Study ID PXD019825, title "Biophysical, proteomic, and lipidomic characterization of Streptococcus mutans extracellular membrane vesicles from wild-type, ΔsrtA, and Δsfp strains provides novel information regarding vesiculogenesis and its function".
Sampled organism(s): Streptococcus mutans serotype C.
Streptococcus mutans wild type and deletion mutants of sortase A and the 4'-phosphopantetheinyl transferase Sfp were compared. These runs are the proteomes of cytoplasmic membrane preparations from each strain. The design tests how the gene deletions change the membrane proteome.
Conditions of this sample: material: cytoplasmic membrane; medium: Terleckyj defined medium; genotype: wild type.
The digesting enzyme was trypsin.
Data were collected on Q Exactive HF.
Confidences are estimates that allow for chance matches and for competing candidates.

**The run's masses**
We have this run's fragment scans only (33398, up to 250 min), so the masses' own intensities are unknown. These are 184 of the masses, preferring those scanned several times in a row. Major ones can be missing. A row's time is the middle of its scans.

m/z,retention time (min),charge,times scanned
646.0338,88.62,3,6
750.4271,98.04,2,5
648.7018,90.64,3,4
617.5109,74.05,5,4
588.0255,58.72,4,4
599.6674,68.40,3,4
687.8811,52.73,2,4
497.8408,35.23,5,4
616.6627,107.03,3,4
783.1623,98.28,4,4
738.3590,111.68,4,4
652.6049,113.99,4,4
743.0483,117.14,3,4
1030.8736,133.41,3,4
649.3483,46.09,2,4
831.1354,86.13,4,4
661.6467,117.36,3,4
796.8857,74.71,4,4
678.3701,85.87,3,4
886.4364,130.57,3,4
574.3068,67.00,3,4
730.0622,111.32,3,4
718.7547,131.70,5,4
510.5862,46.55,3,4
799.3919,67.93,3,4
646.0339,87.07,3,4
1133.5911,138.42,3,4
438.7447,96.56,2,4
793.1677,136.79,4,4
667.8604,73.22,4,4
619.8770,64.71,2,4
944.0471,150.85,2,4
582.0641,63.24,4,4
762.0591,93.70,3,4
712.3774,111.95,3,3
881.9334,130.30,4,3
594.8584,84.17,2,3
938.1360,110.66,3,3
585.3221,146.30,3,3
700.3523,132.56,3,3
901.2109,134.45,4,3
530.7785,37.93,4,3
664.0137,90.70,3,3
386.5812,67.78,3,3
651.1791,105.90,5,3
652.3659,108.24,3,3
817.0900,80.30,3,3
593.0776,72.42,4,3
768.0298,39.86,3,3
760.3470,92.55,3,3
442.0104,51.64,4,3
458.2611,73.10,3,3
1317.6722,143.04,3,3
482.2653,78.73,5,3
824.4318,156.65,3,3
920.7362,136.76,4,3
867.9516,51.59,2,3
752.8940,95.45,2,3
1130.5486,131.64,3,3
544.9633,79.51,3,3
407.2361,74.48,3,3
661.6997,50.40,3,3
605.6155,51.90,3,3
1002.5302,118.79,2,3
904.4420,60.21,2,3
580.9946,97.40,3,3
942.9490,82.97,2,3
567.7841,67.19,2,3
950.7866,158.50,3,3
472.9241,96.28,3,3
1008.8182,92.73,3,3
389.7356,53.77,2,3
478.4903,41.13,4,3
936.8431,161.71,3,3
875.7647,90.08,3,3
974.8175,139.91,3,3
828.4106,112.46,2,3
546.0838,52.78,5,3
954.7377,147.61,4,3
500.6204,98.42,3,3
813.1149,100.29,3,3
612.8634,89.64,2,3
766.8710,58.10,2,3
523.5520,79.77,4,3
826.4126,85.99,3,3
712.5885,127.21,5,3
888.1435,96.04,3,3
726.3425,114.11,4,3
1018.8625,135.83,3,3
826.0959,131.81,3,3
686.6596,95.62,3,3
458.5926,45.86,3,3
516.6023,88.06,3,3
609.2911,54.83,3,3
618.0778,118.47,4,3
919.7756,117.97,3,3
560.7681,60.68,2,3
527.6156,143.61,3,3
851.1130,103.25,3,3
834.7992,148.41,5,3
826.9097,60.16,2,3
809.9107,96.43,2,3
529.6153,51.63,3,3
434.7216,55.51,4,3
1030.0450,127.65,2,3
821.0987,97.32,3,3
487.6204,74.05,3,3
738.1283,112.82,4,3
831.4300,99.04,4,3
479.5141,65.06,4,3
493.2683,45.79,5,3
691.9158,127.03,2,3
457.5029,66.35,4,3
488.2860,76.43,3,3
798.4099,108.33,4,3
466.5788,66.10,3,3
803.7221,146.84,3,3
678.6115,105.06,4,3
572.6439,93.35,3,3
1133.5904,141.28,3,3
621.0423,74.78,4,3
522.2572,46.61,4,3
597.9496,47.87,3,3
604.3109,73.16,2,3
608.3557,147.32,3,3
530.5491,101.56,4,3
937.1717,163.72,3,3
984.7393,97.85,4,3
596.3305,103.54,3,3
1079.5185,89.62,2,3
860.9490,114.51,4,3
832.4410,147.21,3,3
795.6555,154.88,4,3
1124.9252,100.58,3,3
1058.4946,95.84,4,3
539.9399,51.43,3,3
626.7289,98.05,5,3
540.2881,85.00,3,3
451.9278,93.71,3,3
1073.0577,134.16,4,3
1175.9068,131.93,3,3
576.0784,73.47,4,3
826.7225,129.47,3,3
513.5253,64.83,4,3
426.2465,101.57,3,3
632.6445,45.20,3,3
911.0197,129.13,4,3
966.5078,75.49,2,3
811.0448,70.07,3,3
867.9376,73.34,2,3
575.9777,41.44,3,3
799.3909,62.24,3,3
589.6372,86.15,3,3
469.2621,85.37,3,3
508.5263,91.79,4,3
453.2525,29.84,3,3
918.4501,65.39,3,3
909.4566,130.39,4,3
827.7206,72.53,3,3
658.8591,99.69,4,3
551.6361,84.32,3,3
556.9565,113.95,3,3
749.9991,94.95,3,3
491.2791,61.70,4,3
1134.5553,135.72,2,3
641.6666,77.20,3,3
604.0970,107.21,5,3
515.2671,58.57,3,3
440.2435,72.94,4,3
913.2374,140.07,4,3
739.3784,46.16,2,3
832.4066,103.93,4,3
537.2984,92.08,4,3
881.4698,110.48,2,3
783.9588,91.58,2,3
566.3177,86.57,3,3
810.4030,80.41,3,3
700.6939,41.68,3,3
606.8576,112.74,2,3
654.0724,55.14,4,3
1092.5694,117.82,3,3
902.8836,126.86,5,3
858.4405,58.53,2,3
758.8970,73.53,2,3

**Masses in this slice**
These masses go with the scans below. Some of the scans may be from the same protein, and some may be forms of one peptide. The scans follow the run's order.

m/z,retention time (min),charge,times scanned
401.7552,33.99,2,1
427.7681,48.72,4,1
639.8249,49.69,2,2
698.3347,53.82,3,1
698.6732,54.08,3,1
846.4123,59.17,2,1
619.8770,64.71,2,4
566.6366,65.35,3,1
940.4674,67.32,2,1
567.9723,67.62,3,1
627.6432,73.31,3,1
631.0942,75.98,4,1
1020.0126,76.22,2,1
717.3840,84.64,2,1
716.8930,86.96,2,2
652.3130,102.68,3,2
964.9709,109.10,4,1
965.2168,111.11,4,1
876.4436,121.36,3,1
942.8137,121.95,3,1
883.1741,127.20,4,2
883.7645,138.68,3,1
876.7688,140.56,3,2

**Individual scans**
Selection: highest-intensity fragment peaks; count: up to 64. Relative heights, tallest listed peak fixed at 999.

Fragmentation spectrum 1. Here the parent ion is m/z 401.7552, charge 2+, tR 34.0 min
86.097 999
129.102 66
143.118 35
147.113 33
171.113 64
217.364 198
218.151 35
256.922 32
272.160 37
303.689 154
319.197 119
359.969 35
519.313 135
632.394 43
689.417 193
Match: LGLTVTAK, firm, 99%
Fragment annotation: 86.097: Imm-L/I; 129.102: y1-H2O; 143.118: a2; 147.113: y1; 171.113: b2; 218.151: y2; 272.160: internal GLT; 319.197: y3; 519.313: y5; 632.394: y6; 689.417: y7

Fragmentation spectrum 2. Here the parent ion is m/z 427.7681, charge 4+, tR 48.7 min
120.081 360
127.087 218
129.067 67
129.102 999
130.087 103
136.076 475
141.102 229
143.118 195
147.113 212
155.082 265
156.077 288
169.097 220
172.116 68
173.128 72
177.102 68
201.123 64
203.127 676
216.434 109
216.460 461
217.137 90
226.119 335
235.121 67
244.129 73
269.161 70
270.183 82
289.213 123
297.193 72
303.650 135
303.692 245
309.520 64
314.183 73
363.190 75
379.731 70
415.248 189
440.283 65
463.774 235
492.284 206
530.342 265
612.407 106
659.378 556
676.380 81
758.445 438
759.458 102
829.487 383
Match: VKIVATLGPAVEIRGGK, firm, 99%
Fragment annotation: 129.102: y1-H2O; 130.087: y1-NH3; 147.113: y1; 226.119: internal GPA; 244.129: y3-NH3; 309.520: y9 3+; 379.731: y7 2+; 415.248: y8 2+; 440.283: b9 2+; 463.774: y9 2+; 492.284: y10 2+; 530.342: y5; 612.407: b6; 659.378: y6; 758.445: y7; 829.487: y8

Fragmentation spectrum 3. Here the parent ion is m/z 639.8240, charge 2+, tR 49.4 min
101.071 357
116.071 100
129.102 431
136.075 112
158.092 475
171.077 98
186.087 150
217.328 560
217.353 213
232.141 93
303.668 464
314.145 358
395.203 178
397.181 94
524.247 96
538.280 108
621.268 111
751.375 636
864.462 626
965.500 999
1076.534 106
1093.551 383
Match: NAQTLLNEYGR, firm, 99%
Fragment annotation: 101.071: Imm-Q; 136.075: Imm-Y; 158.092: a2; 186.087: b2; 232.141: y2; 314.145: b3; 395.203: y3; 397.181: b4-H2O; 524.247: y4; 538.280: y9-H2O 2+; 621.268: y5-NH3; 751.375: y6; 864.462: y7; 965.500: y8; 1076.534: y9-NH3; 1093.551: y9

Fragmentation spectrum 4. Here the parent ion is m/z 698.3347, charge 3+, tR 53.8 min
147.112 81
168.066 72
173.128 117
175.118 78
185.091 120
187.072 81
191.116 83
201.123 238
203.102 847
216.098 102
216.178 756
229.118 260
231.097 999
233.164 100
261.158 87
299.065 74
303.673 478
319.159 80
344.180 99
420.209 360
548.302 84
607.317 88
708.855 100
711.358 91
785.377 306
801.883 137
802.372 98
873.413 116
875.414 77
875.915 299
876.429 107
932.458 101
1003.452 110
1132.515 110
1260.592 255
Match: TELFADGVKEYEYKTGDK, good, 90%
Fragment annotation: 147.112: y1; 187.072: internal AD; 203.102: a2; 231.097: b2; 233.164: internal LF-CO; 261.158: internal LF; 319.159: y3; 344.180: b3; 420.209: y4; 548.302: y5; 708.855: y12 2+; 711.358: y6; 801.883: y14 2+; 875.414: y15 2+; 1132.515: y9; 1260.592: y10

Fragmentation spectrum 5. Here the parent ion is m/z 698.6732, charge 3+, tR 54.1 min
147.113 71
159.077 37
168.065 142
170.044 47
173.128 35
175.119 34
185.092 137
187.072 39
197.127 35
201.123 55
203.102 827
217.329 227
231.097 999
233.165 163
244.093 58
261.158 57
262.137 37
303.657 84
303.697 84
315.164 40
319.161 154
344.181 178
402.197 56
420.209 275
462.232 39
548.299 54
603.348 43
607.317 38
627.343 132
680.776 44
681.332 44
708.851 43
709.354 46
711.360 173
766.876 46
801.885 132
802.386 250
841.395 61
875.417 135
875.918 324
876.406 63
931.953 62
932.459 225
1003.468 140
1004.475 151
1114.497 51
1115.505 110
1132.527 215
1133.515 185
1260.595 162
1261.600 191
Match: TELFADGVKEYEYKTGDK selected as M+1, firm, 99%
Fragment annotation: 147.113: y1; 159.077: internal TG; 187.072: internal AD; 203.102: a2; 231.097: b2; 233.165: internal LF-CO; 244.093: internal ADG; 261.158: internal LF; 262.137: y2; 319.161: y3; 344.181: b3; 402.197: y4-H2O; 420.209: y4; 548.299: y5; 708.851: y12 2+; 709.354: y12 2+ 13C; 711.360: y6; 801.885: y14 2+; 802.386: y14 2+ 13C; 875.417: y15 2+; 875.918: y15 2+ 13C; 931.953: y16 2+; 932.459: y16 2+ 13C; 1003.468: y8; 1004.475: y8 13C; 1114.497: y9-H2O; 1115.505: y9-H2O 13C; 1132.527: y9; 1260.595: y10; 1261.600: y10 13C

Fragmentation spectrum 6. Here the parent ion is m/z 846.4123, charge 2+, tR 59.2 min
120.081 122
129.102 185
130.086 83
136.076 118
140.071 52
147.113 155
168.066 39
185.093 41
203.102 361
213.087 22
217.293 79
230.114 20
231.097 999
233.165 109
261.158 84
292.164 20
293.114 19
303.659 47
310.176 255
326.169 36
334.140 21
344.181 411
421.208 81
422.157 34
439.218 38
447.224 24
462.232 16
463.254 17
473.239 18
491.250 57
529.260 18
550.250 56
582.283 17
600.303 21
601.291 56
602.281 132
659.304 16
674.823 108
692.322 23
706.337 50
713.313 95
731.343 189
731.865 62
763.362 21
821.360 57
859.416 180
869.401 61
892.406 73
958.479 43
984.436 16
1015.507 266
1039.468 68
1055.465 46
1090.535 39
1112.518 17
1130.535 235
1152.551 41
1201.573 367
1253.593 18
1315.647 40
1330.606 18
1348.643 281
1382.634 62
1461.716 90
Relative to scan 4, this peptide measures about 401.17 Da lighter. Recurring here: that scan's b2, b3 and y1. Shifted by that mass, divided by the ion's charge: that scan's y10 to 859.416 (y6 here), y14 2+ to 601.291 (y10 2+ here), y15 2+ to 674.823 (y11 2+ here).
Match: TELFADGVKEYEYK, firm, 99%
Fragment annotation: 120.081: Imm-F; 129.102: y1-H2O; 130.086: y1-NH3; 136.076: Imm-Y; 147.113: y1; 203.102: a2; 213.087: b2-H2O; 231.097: b2; 233.165: internal LF-CO; 261.158: internal LF; 292.164: y2-H2O; 293.114: internal EY; 310.176: y2; 326.169: b3-H2O; 334.140: internal FAD; 344.181: b3; 421.208: y3-H2O; 422.157: internal EYE; 439.218: y3; 447.224: internal LFAD; 463.254: a4; 473.239: b4-H2O; 491.250: b4; 550.250: internal KEYE; 601.291: y10 2+; 602.281: y4; 659.304: b6-H2O; 674.823: y11 2+; 713.313: y5-H2O; 859.416: y6; 958.479: y7; 1015.507: y8; 1090.535: b10; 1112.518: y9-H2O; 1130.535: y9; 1201.573: y10; 1253.593: b11; 1348.643: y11; 1382.634: b12; 1461.716: y12

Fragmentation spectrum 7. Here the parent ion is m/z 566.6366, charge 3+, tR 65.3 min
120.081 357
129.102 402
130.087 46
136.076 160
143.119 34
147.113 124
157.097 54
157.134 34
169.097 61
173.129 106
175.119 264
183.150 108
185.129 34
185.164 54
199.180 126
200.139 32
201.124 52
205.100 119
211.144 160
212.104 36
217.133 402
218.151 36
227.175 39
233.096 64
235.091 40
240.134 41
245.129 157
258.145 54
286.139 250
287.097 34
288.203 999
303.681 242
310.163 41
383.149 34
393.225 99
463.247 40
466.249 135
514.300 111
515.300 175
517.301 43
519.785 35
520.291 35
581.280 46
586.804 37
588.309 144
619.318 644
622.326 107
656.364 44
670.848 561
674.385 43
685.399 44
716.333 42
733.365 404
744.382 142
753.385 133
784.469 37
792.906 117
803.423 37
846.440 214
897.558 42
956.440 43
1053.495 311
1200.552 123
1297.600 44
Match: IPFPALAERDNADIR, firm, 99%
Fragment annotation: 120.081: Imm-F; 175.119: y1; 183.150: a2; 211.144: b2; 288.203: y2; 586.804: y10 2+; 588.309: y5; 622.326: y11 2+; 670.848: y12 2+; 744.382: y13 2+; 753.385: b14-H2O 2+; 792.906: y14 2+

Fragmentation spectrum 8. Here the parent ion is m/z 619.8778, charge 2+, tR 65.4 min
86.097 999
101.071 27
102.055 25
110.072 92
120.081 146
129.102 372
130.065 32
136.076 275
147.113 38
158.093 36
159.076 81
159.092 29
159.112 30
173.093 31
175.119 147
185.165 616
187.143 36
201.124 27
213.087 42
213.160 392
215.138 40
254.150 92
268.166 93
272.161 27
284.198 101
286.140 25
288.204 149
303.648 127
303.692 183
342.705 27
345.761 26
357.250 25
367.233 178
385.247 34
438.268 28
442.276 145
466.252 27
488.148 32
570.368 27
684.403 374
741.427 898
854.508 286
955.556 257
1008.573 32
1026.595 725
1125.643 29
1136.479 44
Match: IVATLGPAVEIR, firm, 99%
Fragment annotation: 86.097: Imm-L/I; 102.055: Imm-E; 158.093: y1-NH3; 173.093: internal AT; 175.119: y1; 185.165: a2; 187.143: internal TL-CO; 213.160: b2; 215.138: internal TL; 254.150: internal VAT-H2O; 268.166: internal LGP; 272.161: internal VAT; 284.198: b3; 288.204: y2; 342.705: y6 2+; 357.250: a4; 367.233: b4-H2O; 385.247: b4; 684.403: y6; 741.427: y7; 854.508: y8; 955.556: y9; 1008.573: y10-H2O; 1026.595: y10

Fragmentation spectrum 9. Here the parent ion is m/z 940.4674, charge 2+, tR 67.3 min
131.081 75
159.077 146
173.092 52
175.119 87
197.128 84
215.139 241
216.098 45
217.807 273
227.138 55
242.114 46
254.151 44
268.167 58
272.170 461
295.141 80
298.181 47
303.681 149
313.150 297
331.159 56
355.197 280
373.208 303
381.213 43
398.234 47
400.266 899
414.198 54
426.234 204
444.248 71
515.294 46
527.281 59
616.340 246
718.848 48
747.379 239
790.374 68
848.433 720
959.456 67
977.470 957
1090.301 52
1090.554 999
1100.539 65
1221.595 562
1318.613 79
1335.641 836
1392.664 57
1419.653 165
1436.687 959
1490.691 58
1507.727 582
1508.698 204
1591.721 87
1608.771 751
Match: SAITATNMLETMTDKPR, firm, 99%
Fragment annotation: 131.081: a2; 159.077: b2; 173.092: internal TA; 175.119: y1; 197.128: internal IT-H2O; 215.139: internal IT; 216.098: internal TN; 254.151: b3-H2O; 272.170: y2; 355.197: b4-H2O; 373.208: b4; 400.266: y3; 426.234: b5-H2O; 444.248: b5; 515.294: y4; 527.281: b6-H2O; 616.340: y5; 718.848: y12 2+; 747.379: y6; 790.374: b8; 848.433: y7; 959.456: y8-H2O; 977.470: y8; 1090.554: y9; 1221.595: y10; 1318.613: y11-NH3; 1335.641: y11; 1419.653: y12-NH3; 1436.687: y12; 1490.691: y13-NH3; 1507.727: y13; 1591.721: b15-NH3; 1608.771: b15

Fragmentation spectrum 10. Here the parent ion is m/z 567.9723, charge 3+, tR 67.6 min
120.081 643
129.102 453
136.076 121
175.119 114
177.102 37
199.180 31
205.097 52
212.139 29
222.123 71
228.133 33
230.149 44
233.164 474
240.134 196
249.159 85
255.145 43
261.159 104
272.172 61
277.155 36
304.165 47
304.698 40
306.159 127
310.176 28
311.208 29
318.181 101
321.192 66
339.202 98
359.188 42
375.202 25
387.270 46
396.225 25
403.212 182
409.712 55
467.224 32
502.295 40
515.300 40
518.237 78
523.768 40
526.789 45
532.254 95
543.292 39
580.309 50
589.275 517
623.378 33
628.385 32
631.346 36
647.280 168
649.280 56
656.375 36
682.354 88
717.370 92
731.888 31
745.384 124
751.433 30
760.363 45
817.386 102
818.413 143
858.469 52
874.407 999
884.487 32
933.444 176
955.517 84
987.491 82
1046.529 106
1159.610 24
Match: [Gln->pyro-Glu]-QKVGFLLDTKGPEMR, firm, 99%
Fragment annotation: 120.081: Imm-F; 175.119: y1; 177.102: internal GF-CO; 205.097: internal GF; 212.139: a2; 222.123: b2-H2O; 230.149: internal TK; 240.134: b2; 304.165: internal VGF; 306.159: y2; 311.208: a3; 321.192: b3-H2O; 339.202: b3; 359.188: y6 2+; 396.225: b4; 409.712: y7 2+; 467.224: y8 2+; 515.300: a5; 523.768: y9 2+; 532.254: y4; 543.292: b5; 580.309: y10 2+; 589.275: y5; 628.385: a6; 656.375: b6; 682.354: y12 2+; 717.370: y6; 731.888: y13 2+; 818.413: y7; 884.487: b8; 933.444: y8; 1046.529: y9; 1159.610: y10
Probably mixed in: FLGGIEDMPR (2+, m/z 567.78): 261.159: b2; 272.172: y2; 318.181: b3; 375.202: b4; 403.212: y3; 518.237: y4; 647.280: y5; 760.363: y6; 817.386: y7; 874.407: y8; 987.491: y9

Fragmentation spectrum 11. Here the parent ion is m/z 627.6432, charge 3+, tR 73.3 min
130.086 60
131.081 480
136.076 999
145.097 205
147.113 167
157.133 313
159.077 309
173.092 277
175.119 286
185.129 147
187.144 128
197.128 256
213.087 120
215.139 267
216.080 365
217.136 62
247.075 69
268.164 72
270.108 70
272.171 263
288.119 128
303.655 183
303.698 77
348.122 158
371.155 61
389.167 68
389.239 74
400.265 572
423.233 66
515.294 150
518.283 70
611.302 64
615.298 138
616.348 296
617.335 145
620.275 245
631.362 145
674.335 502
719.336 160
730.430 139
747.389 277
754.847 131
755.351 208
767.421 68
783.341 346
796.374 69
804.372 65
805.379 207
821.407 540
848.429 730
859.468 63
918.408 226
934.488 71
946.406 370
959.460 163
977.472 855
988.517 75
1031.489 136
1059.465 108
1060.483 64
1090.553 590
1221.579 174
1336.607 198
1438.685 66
Relative to scan 9, the neutral mass is about 0.99 Da heavier. Recurring here: that scan's y3, y4, y5, y6, y7, y8, y9 and y10. Shifted by that mass, divided by the ion's charge: scan 9's y11 to 1336.607, y12 2+ to 719.336.
Match: SAITATN[Deamidated]MLETMTDKPR, firm, 98%
Fragment annotation: 131.081: a2; 145.097: internal TA-CO; 157.133: internal AI-CO; 159.077: b2; 173.092: internal TA; 175.119: y1; 185.129: internal AI; 187.144: internal IT-CO; 197.128: internal IT-H2O; 215.139: internal IT; 247.075: internal N[Deamidated]M; 270.108: internal ATN[Deamidated]-H2O; 272.171: y2; 288.119: internal ATN[Deamidated]; 348.122: internal TN[Deamidated]M; 389.167: internal TATN[Deamidated]; 400.265: y3; 515.294: y4; 611.302: y10 2+; 616.348: y5; 719.336: y12 2+; 747.389: y6; 754.847: y13 2+; 755.351: y13 2+ 13C; 796.374: b15-H2O 2+; 805.379: b15 2+; 848.429: y7; 959.460: y8-H2O; 977.472: y8; 1090.553: y9; 1221.579: y10; 1336.607: y11

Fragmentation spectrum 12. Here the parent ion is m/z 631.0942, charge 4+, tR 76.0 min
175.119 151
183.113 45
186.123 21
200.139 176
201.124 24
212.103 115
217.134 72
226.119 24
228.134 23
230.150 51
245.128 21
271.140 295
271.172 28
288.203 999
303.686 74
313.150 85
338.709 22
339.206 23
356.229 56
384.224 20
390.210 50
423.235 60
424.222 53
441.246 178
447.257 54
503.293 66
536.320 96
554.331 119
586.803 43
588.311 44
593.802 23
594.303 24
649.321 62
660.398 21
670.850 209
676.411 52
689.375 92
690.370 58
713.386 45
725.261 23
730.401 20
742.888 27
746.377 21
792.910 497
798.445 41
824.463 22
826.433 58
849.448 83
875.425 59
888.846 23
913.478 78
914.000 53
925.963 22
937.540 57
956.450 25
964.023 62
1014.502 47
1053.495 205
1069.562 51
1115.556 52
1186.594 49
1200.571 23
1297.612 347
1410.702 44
Against scan 7, the neutral mass is about 823.46 Da heavier. The peaks in common include that scan's y1, y2, y5, y10 2+, y12 2+ and y14 2+.
Match: GVNIPNTKIPFPALAERDNADIR, good, 90%
Fragment annotation: 175.119: y1; 200.139: internal NI-CO; 212.103: internal PN; 217.134: internal PF-CO; 228.134: internal NI; 230.150: internal TK; 245.128: internal PF; 271.140: b3; 271.172: y2-NH3; 288.203: y2; 313.150: internal PNT; 356.229: a4; 384.224: b4; 441.246: internal PNTK; 554.331: internal PNTKI; 586.803: y10 2+; 588.311: y5; 670.850: y12 2+; 713.386: y19 3+; 792.910: y14 2+; 824.463: b8; 849.448: y15 2+; 937.540: b9; 964.023: y17 2+; 1069.562: y19 2+

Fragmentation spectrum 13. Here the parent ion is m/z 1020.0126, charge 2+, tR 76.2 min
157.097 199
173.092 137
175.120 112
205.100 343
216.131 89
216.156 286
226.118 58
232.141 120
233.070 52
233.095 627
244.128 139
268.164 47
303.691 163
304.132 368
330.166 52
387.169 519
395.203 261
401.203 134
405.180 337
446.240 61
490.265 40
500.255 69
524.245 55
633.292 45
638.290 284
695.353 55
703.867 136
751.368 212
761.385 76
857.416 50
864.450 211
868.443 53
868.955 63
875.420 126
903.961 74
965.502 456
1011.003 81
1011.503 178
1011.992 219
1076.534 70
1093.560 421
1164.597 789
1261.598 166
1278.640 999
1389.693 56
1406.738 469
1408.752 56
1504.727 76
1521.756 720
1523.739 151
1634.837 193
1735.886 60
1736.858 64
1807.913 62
Against scan 3, this peptide measures about 760.38 Da heavier. The peaks in common include scan 3's y2, y3, y4, y6, y7, y8 and y9.
Match: TMATIDKNAQTLLNEYGR, firm, 99%
Fragment annotation: 173.092: internal AT; 175.120: y1; 205.100: a2; 232.141: y2; 233.095: b2; 244.128: internal DK; 304.132: b3; 330.166: internal TID; 387.169: b4-H2O; 395.203: y3; 401.203: internal ATID; 405.180: b4; 500.255: b5-H2O; 524.245: y4; 633.292: b6; 638.290: y5; 695.353: y12-NH3 2+; 703.867: y12 2+; 751.368: y6; 761.385: b7; 857.416: b8-H2O; 864.450: y7; 868.443: y15 2+; 875.420: b8; 903.961: y16 2+; 965.502: y8; 1011.003: precursor-H2O 2+; 1011.503: precursor-NH3 2+; 1076.534: y9-NH3; 1093.560: y9; 1164.597: y10; 1261.598: y11-NH3; 1278.640: y11; 1389.693: y12-NH3; 1406.738: y12; 1504.727: y13-NH3; 1521.756: y13; 1634.837: y14; 1735.886: y15; 1807.913: b16

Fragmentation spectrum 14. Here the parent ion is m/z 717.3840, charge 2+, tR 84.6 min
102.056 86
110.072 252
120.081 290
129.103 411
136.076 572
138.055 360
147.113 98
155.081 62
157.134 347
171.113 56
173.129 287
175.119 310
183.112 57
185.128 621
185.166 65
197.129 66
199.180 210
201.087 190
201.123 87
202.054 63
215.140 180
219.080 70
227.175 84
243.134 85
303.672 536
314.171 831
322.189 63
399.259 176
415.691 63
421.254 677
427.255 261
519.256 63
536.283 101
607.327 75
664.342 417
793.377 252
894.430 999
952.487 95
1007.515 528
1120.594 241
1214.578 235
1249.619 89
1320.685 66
Match: IAELITEGAN[Deamidated]VFR, firm, 99%
Fragment annotation: 102.056: Imm-E; 120.081: Imm-F; 157.134: a2; 175.119: y1; 185.128: b2; 197.129: internal IT-H2O; 199.180: internal LI-CO; 201.087: internal AE; 215.140: internal IT; 227.175: internal LI; 243.134: internal EL; 314.171: b3; 322.189: y2; 399.259: a4; 421.254: y3; 427.255: b4; 519.256: y4-NH3; 536.283: y4; 607.327: y5; 664.342: y6; 793.377: y7; 894.430: y8; 1007.515: y9; 1120.594: y10; 1320.685: y12

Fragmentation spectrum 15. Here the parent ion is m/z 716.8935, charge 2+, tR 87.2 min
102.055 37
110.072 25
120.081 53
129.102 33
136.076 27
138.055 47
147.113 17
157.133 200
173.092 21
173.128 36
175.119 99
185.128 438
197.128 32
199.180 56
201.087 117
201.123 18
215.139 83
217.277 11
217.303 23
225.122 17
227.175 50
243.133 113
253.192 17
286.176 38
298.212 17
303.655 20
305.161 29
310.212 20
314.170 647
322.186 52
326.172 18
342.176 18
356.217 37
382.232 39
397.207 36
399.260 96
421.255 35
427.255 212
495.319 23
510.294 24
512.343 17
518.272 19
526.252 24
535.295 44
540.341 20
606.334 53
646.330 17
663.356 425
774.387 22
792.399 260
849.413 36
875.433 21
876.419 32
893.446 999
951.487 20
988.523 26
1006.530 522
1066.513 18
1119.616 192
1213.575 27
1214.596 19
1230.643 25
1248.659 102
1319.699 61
Compared with scan 14, this peptide measures about 0.98 Da lighter. The peaks in common include scan 14's b2, b3, b4, y1, y2 and y3. Moved by the same mass: that scan's y4 to 535.295, y5 to 606.334, y6 to 663.356, y7 to 792.399, y8 to 893.446.
Match: IAELITEGANVFR, firm, 99%
Fragment annotation: 102.055: Imm-E; 120.081: Imm-F; 157.133: a2; 173.092: internal AE-CO; 175.119: y1; 185.128: b2; 197.128: internal IT-H2O; 199.180: internal LI-CO; 201.087: internal AE; 215.139: internal IT; 225.122: internal EL-H2O; 227.175: internal LI; 243.133: internal EL; 286.176: a3; 305.161: y2-NH3; 314.170: b3; 322.186: y2; 342.176: internal GANV; 356.217: internal ELI; 399.260: a4; 421.255: y3; 427.255: b4; 512.343: a5; 518.272: y4-NH3; 535.295: y4; 540.341: b5; 606.334: y5; 646.330: y6-NH3; 663.356: y6; 774.387: y7-H2O; 792.399: y7; 875.433: y8-H2O; 876.419: y8-NH3; 893.446: y8; 988.523: y9-H2O; 1006.530: y9; 1119.616: y10; 1230.643: y11-H2O; 1248.659: y11; 1319.699: y12

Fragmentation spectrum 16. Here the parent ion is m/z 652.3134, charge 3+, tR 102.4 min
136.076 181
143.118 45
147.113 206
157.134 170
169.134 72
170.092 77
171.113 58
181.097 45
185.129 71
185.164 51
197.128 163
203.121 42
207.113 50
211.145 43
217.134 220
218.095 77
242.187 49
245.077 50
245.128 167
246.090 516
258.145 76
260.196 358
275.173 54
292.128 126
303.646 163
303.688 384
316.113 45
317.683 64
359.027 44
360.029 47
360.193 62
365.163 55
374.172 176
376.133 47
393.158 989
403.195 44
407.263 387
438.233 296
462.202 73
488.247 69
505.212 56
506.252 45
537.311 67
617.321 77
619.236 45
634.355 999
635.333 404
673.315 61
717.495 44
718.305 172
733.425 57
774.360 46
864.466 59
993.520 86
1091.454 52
Match: GDM[Oxidation]GIEVPFEMVPVYQK, firm, 99%
Fragment annotation: 136.076: Imm-Y; 147.113: y1; 258.145: y2-NH3; 275.173: y2; 317.683: y5 2+; 360.193: internal PVY; 374.172: internal PFE; 438.233: y3; 488.247: y8-H2O 2+; 505.212: internal PFEM; 537.311: y4; 617.321: y5-NH3; 619.236: b6; 634.355: y5; 718.305: b7; 733.425: y6; 864.466: y7; 993.520: y8; 1091.454: b10

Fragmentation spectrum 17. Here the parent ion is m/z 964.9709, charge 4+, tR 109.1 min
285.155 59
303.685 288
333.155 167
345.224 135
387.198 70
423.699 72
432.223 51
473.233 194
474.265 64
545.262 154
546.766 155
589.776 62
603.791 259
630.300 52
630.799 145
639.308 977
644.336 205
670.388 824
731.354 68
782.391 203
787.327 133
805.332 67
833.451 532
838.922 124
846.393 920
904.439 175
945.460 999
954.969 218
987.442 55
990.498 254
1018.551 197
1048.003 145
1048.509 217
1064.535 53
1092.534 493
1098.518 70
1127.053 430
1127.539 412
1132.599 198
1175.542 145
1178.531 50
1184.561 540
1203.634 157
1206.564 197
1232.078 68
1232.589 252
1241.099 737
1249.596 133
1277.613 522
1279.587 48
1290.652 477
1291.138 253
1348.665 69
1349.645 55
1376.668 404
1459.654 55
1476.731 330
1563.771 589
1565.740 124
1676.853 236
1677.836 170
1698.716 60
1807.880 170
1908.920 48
Match: ATRSEVSDVFNAVIDGTDATMLSGESANGKYPVEAVR, firm, 99%
Fragment annotation: 285.155: internal NAV; 333.155: internal FNA; 345.224: y3; 423.699: b8 2+; 432.223: internal VFNA; 473.233: b9 2+; 474.265: y4; 545.262: b5; 546.766: b10 2+; 603.791: b11 2+; 630.300: b12-H2O 2+; 630.799: b12-NH3 2+; 639.308: b12 2+; 644.336: b6; 670.388: y6; 731.354: b7; 782.391: y15 2+; 833.451: y7; 838.922: y16 2+; 846.393: b8; 904.439: y17 2+; 945.460: b9; 954.969: y18 2+; 990.498: y19 2+; 1018.551: y9; 1048.003: y20 2+; 1048.509: y20 2+ 13C; 1064.535: a10; 1092.534: b10; 1098.518: y21 2+; 1127.053: y22 2+; 1132.599: y10; 1175.542: y23-H2O 2+; 1184.561: y23 2+; 1203.634: y11; 1206.564: b11; 1232.078: y24-H2O 2+; 1232.589: y24-NH3 2+; 1241.099: y24 2+; 1277.613: b12; 1290.652: y25 2+; 1376.668: b13; 1476.731: y14; 1563.771: y15; 1676.853: y16; 1807.880: y17; 1908.920: y18

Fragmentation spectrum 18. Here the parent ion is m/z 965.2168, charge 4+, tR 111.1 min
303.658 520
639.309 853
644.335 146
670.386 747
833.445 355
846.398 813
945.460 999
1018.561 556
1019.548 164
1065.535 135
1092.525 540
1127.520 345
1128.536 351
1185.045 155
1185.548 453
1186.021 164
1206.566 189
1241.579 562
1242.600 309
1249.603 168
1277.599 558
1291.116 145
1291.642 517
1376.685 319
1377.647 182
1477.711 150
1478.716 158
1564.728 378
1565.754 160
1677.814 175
Against scan 17, this peptide measures about 0.98 Da heavier. The peaks in common include scan 17's b10, b11, b12, b12 2+, b13, y6, y7 and y9. Moved by the same mass, divided by the ion's charge: scan 17's y14 to 1477.711, y15 to 1564.728, y16 to 1677.814, y22 2+ to 1127.520, y23 2+ to 1185.045.
Match: ATRSEVSDVFNAVIDGTDATMLSGESAN[Deamidated]GKYPVEAVR, good, 85%
Fragment annotation: 639.309: b12 2+; 644.335: b6; 670.386: y6; 833.445: y7; 846.398: b8; 945.460: b9; 1018.561: y9; 1092.525: b10; 1127.520: y22 2+; 1185.045: y23 2+; 1206.566: b11; 1241.579: y24 2+; 1249.603: a12; 1277.599: b12; 1291.116: y25 2+; 1291.642: y12; 1376.685: b13; 1477.711: y14; 1478.716: y14 13C; 1564.728: y15; 1677.814: y16

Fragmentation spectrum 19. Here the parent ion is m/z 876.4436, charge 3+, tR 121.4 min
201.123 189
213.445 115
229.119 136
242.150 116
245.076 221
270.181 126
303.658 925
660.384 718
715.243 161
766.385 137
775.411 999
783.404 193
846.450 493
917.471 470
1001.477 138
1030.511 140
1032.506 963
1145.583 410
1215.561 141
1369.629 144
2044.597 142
Match: IENQQGIDNIDEIIDAADGIMIAR, good, 90%
Fragment annotation: 201.123: internal ID-CO; 229.119: internal ID; 245.076: internal DE; 660.384: y6; 766.385: b7-NH3; 775.411: y7; 783.404: b7; 846.450: y8; 917.471: y9; 1032.506: y10; 1145.583: y11; 1369.629: b12

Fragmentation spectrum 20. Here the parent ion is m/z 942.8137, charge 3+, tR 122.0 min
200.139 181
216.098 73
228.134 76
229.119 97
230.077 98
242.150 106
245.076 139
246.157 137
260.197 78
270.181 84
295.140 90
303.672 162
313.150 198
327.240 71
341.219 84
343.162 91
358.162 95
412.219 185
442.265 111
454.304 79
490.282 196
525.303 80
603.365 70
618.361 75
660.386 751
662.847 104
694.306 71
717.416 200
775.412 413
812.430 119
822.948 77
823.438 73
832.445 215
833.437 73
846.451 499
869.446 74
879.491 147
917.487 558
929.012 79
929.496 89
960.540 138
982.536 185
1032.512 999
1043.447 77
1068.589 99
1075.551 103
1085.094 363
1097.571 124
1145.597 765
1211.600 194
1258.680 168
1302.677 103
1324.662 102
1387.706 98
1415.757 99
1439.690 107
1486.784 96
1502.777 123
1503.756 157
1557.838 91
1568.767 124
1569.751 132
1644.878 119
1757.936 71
Against scan 19, this peptide measures about 199.11 Da heavier. Shared peaks include scan 19's y6, y7, y8, y9, y10 and y11. Shifted by that mass: that scan's b7 to 982.536 (b9 here), b12 to 1568.767 (b14 here).
Match: AKIENQQGIDNIDEIIDAADGIMIAR, firm, 99%
Fragment annotation: 200.139: b2; 228.134: internal NI; 229.119: internal ID; 230.077: internal DN; 245.076: internal DE; 246.157: y2; 343.162: internal IDN; 358.162: internal IDE; 442.265: b4; 490.282: y4; 603.365: y5; 660.386: y6; 662.847: b12 2+; 775.412: y7; 812.430: b7; 846.451: y8; 869.446: b8; 917.487: y9; 982.536: b9; 1032.512: y10; 1145.597: y11; 1211.600: b11; 1258.680: y12; 1568.767: b14

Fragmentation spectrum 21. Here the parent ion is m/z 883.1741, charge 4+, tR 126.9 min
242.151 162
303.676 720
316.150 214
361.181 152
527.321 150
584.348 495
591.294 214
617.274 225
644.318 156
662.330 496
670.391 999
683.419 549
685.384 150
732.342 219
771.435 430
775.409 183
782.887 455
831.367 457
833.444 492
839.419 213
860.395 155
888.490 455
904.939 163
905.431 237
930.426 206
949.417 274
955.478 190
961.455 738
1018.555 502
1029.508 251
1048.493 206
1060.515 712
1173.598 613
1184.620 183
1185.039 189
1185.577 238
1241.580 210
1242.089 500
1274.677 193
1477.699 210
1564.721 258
Relative to scan 18, this peptide measures about 328.17 Da lighter. The peaks in common include scan 18's y6, y7, y9, y14, y15, y23 2+ and y24 2+. Moved by the same mass: scan 18's b12 to 949.417 (b9 here), b13 to 1048.493 (b10 here).
Match: SEVSDVFNAVIDGTDATMLSGESAN[Deamidated]GKYPVEAVR, good, 85%
Fragment annotation: 316.150: b3; 617.274: b6; 670.391: y6; 782.887: y15 2+; 833.444: y7; 839.419: y16 2+; 904.939: y17 2+; 949.417: b9; 955.478: y18 2+; 1018.555: y9; 1048.493: b10; 1185.039: y23 2+; 1241.580: y24 2+; 1242.089: y24 2+ 13C; 1477.699: y14; 1564.721: y15

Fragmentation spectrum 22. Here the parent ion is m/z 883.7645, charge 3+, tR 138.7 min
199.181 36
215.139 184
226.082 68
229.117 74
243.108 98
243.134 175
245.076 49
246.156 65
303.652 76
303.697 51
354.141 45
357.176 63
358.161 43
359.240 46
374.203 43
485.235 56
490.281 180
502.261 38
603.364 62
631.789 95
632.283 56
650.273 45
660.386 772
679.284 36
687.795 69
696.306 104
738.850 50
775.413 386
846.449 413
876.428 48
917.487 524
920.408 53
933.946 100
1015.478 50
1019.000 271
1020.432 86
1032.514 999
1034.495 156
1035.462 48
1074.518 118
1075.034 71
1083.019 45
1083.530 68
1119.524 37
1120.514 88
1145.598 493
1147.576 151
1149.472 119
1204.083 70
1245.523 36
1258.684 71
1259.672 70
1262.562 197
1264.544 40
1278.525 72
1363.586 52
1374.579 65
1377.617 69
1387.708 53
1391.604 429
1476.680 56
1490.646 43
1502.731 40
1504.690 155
Relative to scan 19, this peptide measures about 21.96 Da heavier. The peaks in common include scan 19's y6, y7, y8, y9, y10 and y11. Shifted by that mass: scan 19's b12 to 1391.604.
Match: IENQQGIDNIDEIIDAADGIMIAR with a sodium ion in place of a proton (+21.982 Da); the site is not settled, good, 90%
Fragment annotation: 215.139: a2; 229.117: internal ID; 243.108: internal NQ; 243.134: b2; 245.076: internal DE; 246.156: y2; 357.176: b3; 358.161: internal IDE; 359.240: y3; 485.235: b4; 490.281: y4; 603.364: y5; 660.386: y6; 775.413: y7; 846.449: y8; 917.487: y9; 920.408: b8; 933.946: y17 2+; 1015.478: y10-NH3; 1019.000: y19 2+; 1032.514: y10; 1074.518: y20-NH3 2+; 1083.019: y20 2+; 1083.530: y20 2+ 13C; 1145.598: y11; 1204.083: y22 2+; 1258.684: y12; 1262.562: b11; 1374.579: b12-NH3; 1391.604: b12; 1504.690: b13

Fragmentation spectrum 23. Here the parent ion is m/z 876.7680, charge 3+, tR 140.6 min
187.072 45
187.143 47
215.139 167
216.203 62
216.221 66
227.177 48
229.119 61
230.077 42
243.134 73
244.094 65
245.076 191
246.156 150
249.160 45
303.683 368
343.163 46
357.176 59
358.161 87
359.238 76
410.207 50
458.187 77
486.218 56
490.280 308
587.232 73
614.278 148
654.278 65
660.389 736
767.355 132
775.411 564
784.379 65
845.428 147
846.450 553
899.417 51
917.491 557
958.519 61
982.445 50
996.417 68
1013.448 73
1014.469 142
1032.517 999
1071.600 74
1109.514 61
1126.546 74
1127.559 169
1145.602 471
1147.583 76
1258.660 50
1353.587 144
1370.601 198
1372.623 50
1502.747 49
Against scan 19, the neutral mass is about 0.97 Da heavier. Recurring here: that scan's y6, y7, y8, y9, y10 and y11. Shifted by that mass: that scan's b7 to 784.379, b12 to 1370.601.
Match: IEN[Deamidated]QQGIDNIDEIIDAADGIMIAR, fair, 70%; or IENQ[Deamidated]QGIDNIDEIIDAADGIMIAR, speculative, 25%
The site of the modification is ambiguous.
Fragment annotation (first sequence): 187.072: internal DA; 215.139: a2; 227.177: internal II; 229.119: internal ID; 230.077: internal DN; 243.134: b2; 244.094: internal N[Deamidated]Q; 245.076: internal EN[Deamidated]; 246.156: y2; 343.163: internal IDN; 357.176: internal ADGI; 358.161: b3; 359.238: y3; 458.187: internal DNID; 486.218: b4; 490.280: y4; 614.278: b5; 654.278: b6-NH3; 660.389: y6; 767.355: b7-NH3; 775.411: y7; 784.379: b7; 846.450: y8; 899.417: b8; 917.491: y9; 996.417: b9-NH3; 1013.448: b9; 1032.517: y10; 1109.514: b10-NH3; 1126.546: b10; 1127.559: y21-NH3 2+; 1145.602: y11; 1258.660: y12; 1353.587: b12-NH3; 1370.601: b12; 1502.747: y14

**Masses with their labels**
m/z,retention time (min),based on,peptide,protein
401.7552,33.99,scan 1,LGLTVTAK,pykF
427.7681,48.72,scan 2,VKIVATLGPAVEIRGGK,pykF
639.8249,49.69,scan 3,NAQTLLNEYGR,pykF
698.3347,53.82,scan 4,TELFADGVKEYEYKTGDK,pykF
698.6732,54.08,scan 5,TELFADGVKEYEYKTGDK selected as M+1,pykF
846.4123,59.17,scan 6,TELFADGVKEYEYK,pykF
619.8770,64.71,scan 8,IVATLGPAVEIR,pykF
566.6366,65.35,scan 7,IPFPALAERDNADIR,pykF
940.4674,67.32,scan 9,SAITATNMLETMTDKPR,pykF
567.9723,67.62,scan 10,[Gln->pyro-Glu]-QKVGFLLDTKGPEMR,pykF
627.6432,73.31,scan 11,SAITATN[Deamidated]MLETMTDKPR,pykF
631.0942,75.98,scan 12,GVNIPNTKIPFPALAERDNADIR,pykF
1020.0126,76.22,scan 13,TMATIDKNAQTLLNEYGR,pykF
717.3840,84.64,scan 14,IAELITEGAN[Deamidated]VFR,pykF
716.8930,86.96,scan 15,IAELITEGANVFR,pykF
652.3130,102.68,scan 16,GDM[Oxidation]GIEVPFEMVPVYQK,pykF
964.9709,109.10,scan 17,ATRSEVSDVFNAVIDGTDATMLSGESANGKYPVEAVR,pykF
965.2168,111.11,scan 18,ATRSEVSDVFNAVIDGTDATMLSGESAN[Deamidated]GKYPVEAVR,pykF
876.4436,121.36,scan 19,IENQQGIDNIDEIIDAADGIMIAR,pykF
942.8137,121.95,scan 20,AKIENQQGIDNIDEIIDAADGIMIAR,pykF
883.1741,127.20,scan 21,SEVSDVFNAVIDGTDATMLSGESAN[Deamidated]GKYPVEAVR,pykF
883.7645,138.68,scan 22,IENQQGIDNIDEIIDAADGIMIAR with a sodium ion in place of a proton (+21.982 Da) (unlocalised),pykF
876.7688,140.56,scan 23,IEN[Deamidated]QQGIDNIDEIIDAADGIMIAR (site uncertain),pykF

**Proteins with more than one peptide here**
- Scans 1, 2, 3, 4, 5, 6, 7, 8, 9, 10, 11, 12, 13, 14, 15, 16, 17, 18, 19, 20, 21, 22 and 23: 17 peptides of Pyruvate kinase (pykF, Q8DTX7). These scans cover residues 5-21, 42-54, 81-113, 156-163, 185-207, 247-289 and 301-372 of its 500 residues.